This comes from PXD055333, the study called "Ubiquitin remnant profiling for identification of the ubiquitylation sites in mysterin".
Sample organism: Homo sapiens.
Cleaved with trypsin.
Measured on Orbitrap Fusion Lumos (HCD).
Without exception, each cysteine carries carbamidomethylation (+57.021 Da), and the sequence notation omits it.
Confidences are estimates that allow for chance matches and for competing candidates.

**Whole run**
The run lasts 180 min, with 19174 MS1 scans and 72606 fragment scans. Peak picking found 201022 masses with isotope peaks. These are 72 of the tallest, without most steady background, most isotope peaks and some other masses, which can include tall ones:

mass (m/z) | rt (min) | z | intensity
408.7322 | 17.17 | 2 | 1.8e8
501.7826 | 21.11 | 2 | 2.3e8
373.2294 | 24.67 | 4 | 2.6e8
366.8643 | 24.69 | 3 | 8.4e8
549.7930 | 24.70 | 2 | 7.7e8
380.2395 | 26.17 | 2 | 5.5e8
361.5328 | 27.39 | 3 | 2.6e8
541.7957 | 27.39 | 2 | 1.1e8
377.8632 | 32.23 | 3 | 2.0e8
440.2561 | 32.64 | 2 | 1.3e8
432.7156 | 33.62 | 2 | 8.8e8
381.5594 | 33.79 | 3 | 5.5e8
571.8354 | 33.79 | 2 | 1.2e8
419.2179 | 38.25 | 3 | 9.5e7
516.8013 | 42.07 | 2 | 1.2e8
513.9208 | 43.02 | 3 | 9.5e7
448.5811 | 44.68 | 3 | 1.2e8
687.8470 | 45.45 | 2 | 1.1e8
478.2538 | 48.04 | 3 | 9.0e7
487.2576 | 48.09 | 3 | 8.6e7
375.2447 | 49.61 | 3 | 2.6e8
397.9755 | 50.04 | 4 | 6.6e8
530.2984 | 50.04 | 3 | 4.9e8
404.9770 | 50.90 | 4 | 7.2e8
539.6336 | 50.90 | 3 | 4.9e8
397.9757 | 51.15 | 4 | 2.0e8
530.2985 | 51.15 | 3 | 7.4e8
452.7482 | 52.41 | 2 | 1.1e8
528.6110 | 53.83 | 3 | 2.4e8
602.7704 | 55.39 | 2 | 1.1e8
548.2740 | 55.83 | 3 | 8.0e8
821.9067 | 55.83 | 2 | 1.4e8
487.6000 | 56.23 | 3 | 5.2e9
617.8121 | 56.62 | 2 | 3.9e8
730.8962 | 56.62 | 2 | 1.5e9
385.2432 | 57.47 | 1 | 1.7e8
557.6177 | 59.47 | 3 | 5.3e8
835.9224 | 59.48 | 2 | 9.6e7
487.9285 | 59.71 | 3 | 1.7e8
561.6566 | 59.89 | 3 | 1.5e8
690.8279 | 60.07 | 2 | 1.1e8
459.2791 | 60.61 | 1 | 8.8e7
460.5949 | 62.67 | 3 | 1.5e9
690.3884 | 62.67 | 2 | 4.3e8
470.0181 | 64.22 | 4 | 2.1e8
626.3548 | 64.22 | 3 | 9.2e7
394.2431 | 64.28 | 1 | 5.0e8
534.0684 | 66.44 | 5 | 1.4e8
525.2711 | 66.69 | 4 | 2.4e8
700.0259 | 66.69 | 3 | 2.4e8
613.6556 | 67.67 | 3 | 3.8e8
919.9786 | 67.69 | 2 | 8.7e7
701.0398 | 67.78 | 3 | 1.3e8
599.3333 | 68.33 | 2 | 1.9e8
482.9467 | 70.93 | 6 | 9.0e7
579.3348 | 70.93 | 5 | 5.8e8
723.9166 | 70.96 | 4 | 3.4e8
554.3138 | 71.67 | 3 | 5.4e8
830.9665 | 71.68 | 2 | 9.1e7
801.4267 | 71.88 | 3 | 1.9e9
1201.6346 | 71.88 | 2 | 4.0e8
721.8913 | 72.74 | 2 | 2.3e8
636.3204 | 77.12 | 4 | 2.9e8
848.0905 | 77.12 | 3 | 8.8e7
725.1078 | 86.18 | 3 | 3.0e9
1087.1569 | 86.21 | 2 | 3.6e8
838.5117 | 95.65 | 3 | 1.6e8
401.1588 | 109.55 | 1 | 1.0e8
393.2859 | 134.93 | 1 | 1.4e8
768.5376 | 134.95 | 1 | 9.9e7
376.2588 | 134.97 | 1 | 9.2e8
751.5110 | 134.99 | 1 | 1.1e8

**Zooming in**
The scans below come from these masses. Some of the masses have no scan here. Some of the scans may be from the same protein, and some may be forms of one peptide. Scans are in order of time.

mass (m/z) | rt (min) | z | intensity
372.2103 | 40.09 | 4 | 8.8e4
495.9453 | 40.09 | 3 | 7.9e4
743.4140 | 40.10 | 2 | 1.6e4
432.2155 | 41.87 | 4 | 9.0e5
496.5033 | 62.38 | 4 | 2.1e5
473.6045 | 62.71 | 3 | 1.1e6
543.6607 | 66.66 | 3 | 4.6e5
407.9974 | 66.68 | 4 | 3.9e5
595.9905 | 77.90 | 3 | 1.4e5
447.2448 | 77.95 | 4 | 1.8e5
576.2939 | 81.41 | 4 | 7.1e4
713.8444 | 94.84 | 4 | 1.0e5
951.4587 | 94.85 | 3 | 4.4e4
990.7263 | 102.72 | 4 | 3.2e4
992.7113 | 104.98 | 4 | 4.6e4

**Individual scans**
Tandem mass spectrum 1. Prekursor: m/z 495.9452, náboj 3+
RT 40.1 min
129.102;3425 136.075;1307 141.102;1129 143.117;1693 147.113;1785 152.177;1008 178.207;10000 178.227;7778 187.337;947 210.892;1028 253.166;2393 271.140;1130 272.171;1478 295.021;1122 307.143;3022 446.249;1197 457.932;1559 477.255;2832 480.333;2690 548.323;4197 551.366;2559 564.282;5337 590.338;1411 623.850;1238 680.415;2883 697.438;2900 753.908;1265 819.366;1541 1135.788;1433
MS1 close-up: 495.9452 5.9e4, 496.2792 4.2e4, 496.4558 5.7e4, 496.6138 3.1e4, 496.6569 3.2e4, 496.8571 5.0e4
Putative IDs:
#1 IRPIAEK[GG]SGICK (99%)
Peak labels: 129.102 = y1-H2O, 147.113 = y1, 253.166 = b2-NH3, 307.143 = y2, 477.255 = y4, 480.333 = b4, 551.366 = b5, 564.282 = y5, 590.338 = b10²⁺, 680.415 = b6

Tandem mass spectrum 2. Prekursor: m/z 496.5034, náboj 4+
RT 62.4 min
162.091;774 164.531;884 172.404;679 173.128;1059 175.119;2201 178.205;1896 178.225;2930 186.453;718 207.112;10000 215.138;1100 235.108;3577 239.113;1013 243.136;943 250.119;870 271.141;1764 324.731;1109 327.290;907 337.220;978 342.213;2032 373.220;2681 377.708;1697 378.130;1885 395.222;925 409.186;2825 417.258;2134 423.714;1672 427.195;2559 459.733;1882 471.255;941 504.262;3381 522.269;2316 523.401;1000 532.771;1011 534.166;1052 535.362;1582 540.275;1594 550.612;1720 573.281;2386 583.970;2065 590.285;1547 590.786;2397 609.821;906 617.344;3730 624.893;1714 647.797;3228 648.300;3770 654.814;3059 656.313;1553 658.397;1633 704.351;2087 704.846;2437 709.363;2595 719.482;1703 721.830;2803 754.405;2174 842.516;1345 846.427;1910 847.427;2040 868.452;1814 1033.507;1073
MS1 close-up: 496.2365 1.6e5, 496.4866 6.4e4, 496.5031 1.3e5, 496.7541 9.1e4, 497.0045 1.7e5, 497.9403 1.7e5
Putative IDs:
#1 SFVK[GG]VYNYNHLMPTR (99%)
Peak labels: 175.119 = y1, 207.112 = a2, 235.108 = b2, 373.220 = y3, 377.708 = y6²⁺, 504.262 = y4, 550.612 = y12³⁺, 573.281 = y9²⁺, 617.344 = y5, 654.814 = y10²⁺, 704.351 = y11²⁺, 754.405 = y6, 868.452 = y7

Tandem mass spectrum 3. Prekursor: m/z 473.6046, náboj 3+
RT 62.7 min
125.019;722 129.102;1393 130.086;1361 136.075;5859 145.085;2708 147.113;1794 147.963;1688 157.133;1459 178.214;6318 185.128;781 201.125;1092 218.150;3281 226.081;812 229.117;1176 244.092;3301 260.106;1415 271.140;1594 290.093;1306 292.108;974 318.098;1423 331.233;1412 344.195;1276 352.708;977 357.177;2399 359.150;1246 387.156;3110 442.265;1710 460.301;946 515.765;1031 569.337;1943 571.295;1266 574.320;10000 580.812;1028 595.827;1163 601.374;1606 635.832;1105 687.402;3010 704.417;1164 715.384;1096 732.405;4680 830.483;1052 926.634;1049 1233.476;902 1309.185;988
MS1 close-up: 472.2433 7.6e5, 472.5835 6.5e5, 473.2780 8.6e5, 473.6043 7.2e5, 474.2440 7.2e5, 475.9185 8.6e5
Putative IDs:
#1 VK[GG]LNYLDQIAK (99%)
Peak labels: 129.102 = y1-H2O, 130.086 = y1-NH3, 136.075 = immonium Y, 147.113 = y1, 157.133 = IA-CO internal, 185.128 = IA internal, 201.125 = y2-NH3, 218.150 = y2, 229.117 = LD internal, 244.092 = DQ internal, 331.233 = y3, 357.177 = LDQ internal, 442.265 = y4-NH3, 569.337 = b4, 574.320 = y5, 687.402 = y6, 715.384 = b5-NH3, 732.405 = b5

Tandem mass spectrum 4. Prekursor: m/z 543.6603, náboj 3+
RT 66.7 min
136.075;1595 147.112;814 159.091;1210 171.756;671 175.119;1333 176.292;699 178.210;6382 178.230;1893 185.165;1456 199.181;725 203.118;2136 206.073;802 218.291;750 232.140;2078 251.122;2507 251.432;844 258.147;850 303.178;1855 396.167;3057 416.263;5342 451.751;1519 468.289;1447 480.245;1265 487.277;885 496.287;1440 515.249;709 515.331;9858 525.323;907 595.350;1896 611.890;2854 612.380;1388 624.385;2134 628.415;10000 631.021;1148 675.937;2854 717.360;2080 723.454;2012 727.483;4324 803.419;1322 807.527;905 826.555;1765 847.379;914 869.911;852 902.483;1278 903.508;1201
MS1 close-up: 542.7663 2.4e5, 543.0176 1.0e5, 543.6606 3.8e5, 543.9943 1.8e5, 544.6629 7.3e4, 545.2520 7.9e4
Putative IDs:
#1 FMKPGK[GG]VVLVLAGR (98%)
Peak labels: 175.119 = y1, 232.140 = y2, 251.122 = a2, 303.178 = y3, 416.263 = y4, 451.751 = b7²⁺, 496.287 = PGK[GG]V internal, 515.331 = y5, 611.890 = y11²⁺, 628.415 = y6, 675.937 = y12²⁺, 727.483 = y7, 803.419 = b6, 826.555 = y8, 902.483 = b7

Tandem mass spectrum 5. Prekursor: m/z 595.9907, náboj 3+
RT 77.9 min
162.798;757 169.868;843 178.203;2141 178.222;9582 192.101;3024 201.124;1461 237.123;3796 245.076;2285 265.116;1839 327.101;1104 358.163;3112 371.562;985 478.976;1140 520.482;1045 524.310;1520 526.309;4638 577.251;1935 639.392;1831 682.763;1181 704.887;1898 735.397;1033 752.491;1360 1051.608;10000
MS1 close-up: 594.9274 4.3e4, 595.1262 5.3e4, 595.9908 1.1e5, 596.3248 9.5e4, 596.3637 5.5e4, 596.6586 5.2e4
Putative IDs:
#1 YTLDELPAMLHK[GG]LK (85%)
#2 none of these (15%)
Peak labels: 237.123 = a2, 245.076 = DE internal, 265.116 = b2, 358.163 = LDE internal, 526.309 = y8²⁺, 639.392 = y4, 704.887 = y11²⁺, 752.491 = y5, 1051.608 = y8

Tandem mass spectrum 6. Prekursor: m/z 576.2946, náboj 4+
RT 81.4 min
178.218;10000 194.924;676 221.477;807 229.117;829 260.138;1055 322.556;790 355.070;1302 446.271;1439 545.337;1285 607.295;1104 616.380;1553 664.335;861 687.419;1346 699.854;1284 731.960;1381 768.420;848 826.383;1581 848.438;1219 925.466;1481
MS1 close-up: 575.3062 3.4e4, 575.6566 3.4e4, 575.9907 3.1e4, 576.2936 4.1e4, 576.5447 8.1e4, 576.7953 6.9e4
Putative IDs:
#1 TWYGVPSLAAEHLEEVMK[GG]K (55%)
#2 TWYGVPSLAAEHLEEVMKK[GG] (5%)
#3 none of these (40%)
These differ only in where the modification sits.
Peak labels for the first candidate: 260.138 = a2, 607.295 = b5, 664.335 = y10²⁺, 699.854 = y11²⁺, 848.438 = y14²⁺

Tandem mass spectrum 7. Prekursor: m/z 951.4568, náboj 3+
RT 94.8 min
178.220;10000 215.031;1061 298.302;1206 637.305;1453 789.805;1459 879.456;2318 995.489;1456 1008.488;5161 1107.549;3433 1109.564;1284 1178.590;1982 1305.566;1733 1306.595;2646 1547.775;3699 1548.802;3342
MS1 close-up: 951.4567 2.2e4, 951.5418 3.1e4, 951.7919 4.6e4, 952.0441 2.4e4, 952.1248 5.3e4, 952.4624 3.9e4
Putative IDs:
#1 ADYFNMPVHMVPTELVEK[GG]EFWR (90%)
Peak labels: 637.305 = y4, 1008.488 = y6, 1107.549 = y7, 1178.590 = y18²⁺, 1305.566 = b11, 1547.775 = y11

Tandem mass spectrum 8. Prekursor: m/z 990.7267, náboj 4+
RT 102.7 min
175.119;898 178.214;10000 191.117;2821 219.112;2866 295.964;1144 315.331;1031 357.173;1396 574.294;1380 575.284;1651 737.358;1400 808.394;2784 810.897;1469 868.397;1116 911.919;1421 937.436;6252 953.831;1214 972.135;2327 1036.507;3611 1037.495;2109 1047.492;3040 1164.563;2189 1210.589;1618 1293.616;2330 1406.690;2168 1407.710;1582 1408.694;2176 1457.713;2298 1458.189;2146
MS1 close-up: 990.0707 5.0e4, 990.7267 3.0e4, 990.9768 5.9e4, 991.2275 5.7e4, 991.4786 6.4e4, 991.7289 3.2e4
Putative IDs:
#1 AFLDQMNNLPCAMHQIGDVK[GG]GVLEQVEAYQAEAR (90%)
Peak labels: 175.119 = y1, 191.117 = a2, 219.112 = b2, 574.294 = y5, 575.284 = b5, 737.358 = y6, 808.394 = y7, 937.436 = y8, 1036.507 = y9, 1047.492 = b9, 1164.563 = y10, 1293.616 = y11, 1406.690 = y12

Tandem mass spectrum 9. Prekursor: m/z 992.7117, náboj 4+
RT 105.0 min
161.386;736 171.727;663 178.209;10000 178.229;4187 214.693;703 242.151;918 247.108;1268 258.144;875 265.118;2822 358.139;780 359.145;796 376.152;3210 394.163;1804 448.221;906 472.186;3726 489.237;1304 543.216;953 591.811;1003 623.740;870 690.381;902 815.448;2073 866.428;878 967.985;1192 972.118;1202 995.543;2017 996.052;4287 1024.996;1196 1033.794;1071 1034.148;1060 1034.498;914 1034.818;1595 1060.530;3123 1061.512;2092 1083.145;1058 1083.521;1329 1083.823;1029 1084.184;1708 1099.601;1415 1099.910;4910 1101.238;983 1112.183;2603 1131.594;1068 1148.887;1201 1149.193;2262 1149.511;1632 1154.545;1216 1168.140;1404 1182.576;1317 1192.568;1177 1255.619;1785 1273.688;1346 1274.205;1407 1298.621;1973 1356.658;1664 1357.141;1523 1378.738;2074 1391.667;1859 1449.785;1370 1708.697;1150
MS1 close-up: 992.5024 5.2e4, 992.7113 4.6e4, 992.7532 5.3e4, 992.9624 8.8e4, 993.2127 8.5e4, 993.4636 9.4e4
Putative IDs:
#1 EYTLQSFGEMADSFK[GG]ADYFNMPVHMVPTELVEK (90%)
Peak labels: 258.144 = y2-H2O, 265.118 = a2, 376.152 = b3-H2O, 394.163 = b3, 489.237 = b4-H2O, 591.811 = y10²⁺, 815.448 = y7, 1024.996 = y17²⁺, 1033.794 = y26³⁺, 1060.530 = y18²⁺, 1154.545 = y29³⁺, 1298.621 = y21²⁺, 1378.738 = y12, 1391.667 = y23²⁺

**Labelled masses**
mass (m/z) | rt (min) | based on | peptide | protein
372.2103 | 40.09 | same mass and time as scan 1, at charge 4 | IRPIAEK[GG]SGICK | KDM5C (or a close relative)
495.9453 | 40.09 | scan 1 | IRPIAEK[GG]SGICK | KDM5C (or a close relative)
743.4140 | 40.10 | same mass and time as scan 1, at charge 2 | IRPIAEK[GG]SGICK | KDM5C (or a close relative)
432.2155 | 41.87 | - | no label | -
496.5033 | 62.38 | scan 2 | SFVK[GG]VYNYNHLMPTR | RPL27
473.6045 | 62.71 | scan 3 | VK[GG]LNYLDQIAK | KDM5C (or a close relative)
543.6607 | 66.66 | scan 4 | FMKPGK[GG]VVLVLAGR | RPL27
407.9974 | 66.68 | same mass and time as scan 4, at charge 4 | FMKPGK[GG]VVLVLAGR | RPL27
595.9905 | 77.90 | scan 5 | YTLDELPAMLHK[GG]LK | KDM5C
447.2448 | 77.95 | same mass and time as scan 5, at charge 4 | YTLDELPAMLHK[GG]LK | KDM5C
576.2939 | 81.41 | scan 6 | TWYGVPSLAAEHLEEVMK[GG]K (uncertain) | KDM5C, if the peptide is right
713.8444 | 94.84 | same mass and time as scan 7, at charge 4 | ADYFNMPVHMVPTELVEK[GG]EFWR | KDM5C
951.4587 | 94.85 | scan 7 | ADYFNMPVHMVPTELVEK[GG]EFWR | KDM5C
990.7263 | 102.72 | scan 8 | AFLDQMNNLPCAMHQIGDVK[GG]GVLEQVEAYQAEAR | KDM5C
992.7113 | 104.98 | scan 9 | EYTLQSFGEMADSFK[GG]ADYFNMPVHMVPTELVEK | KDM5C

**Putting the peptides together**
- Scans 1, 3, 5, 7, 8 and 9: 6 peptides of Lysine-specific demethylase 5C (KDM5C, P41229). These scans cover residues 34-45, 81-91, 391-427, 751-764 and 855-888 of its 1560 residues. 2 of the peptides could also come from a close relative. Scan 6 may belong here too.
- Scans 2 and 4: 2 peptides of Large ribosomal subunit protein eL27 (RPL27, P61353). These scans cover residues 4-17 and 70-84 of its 136 residues.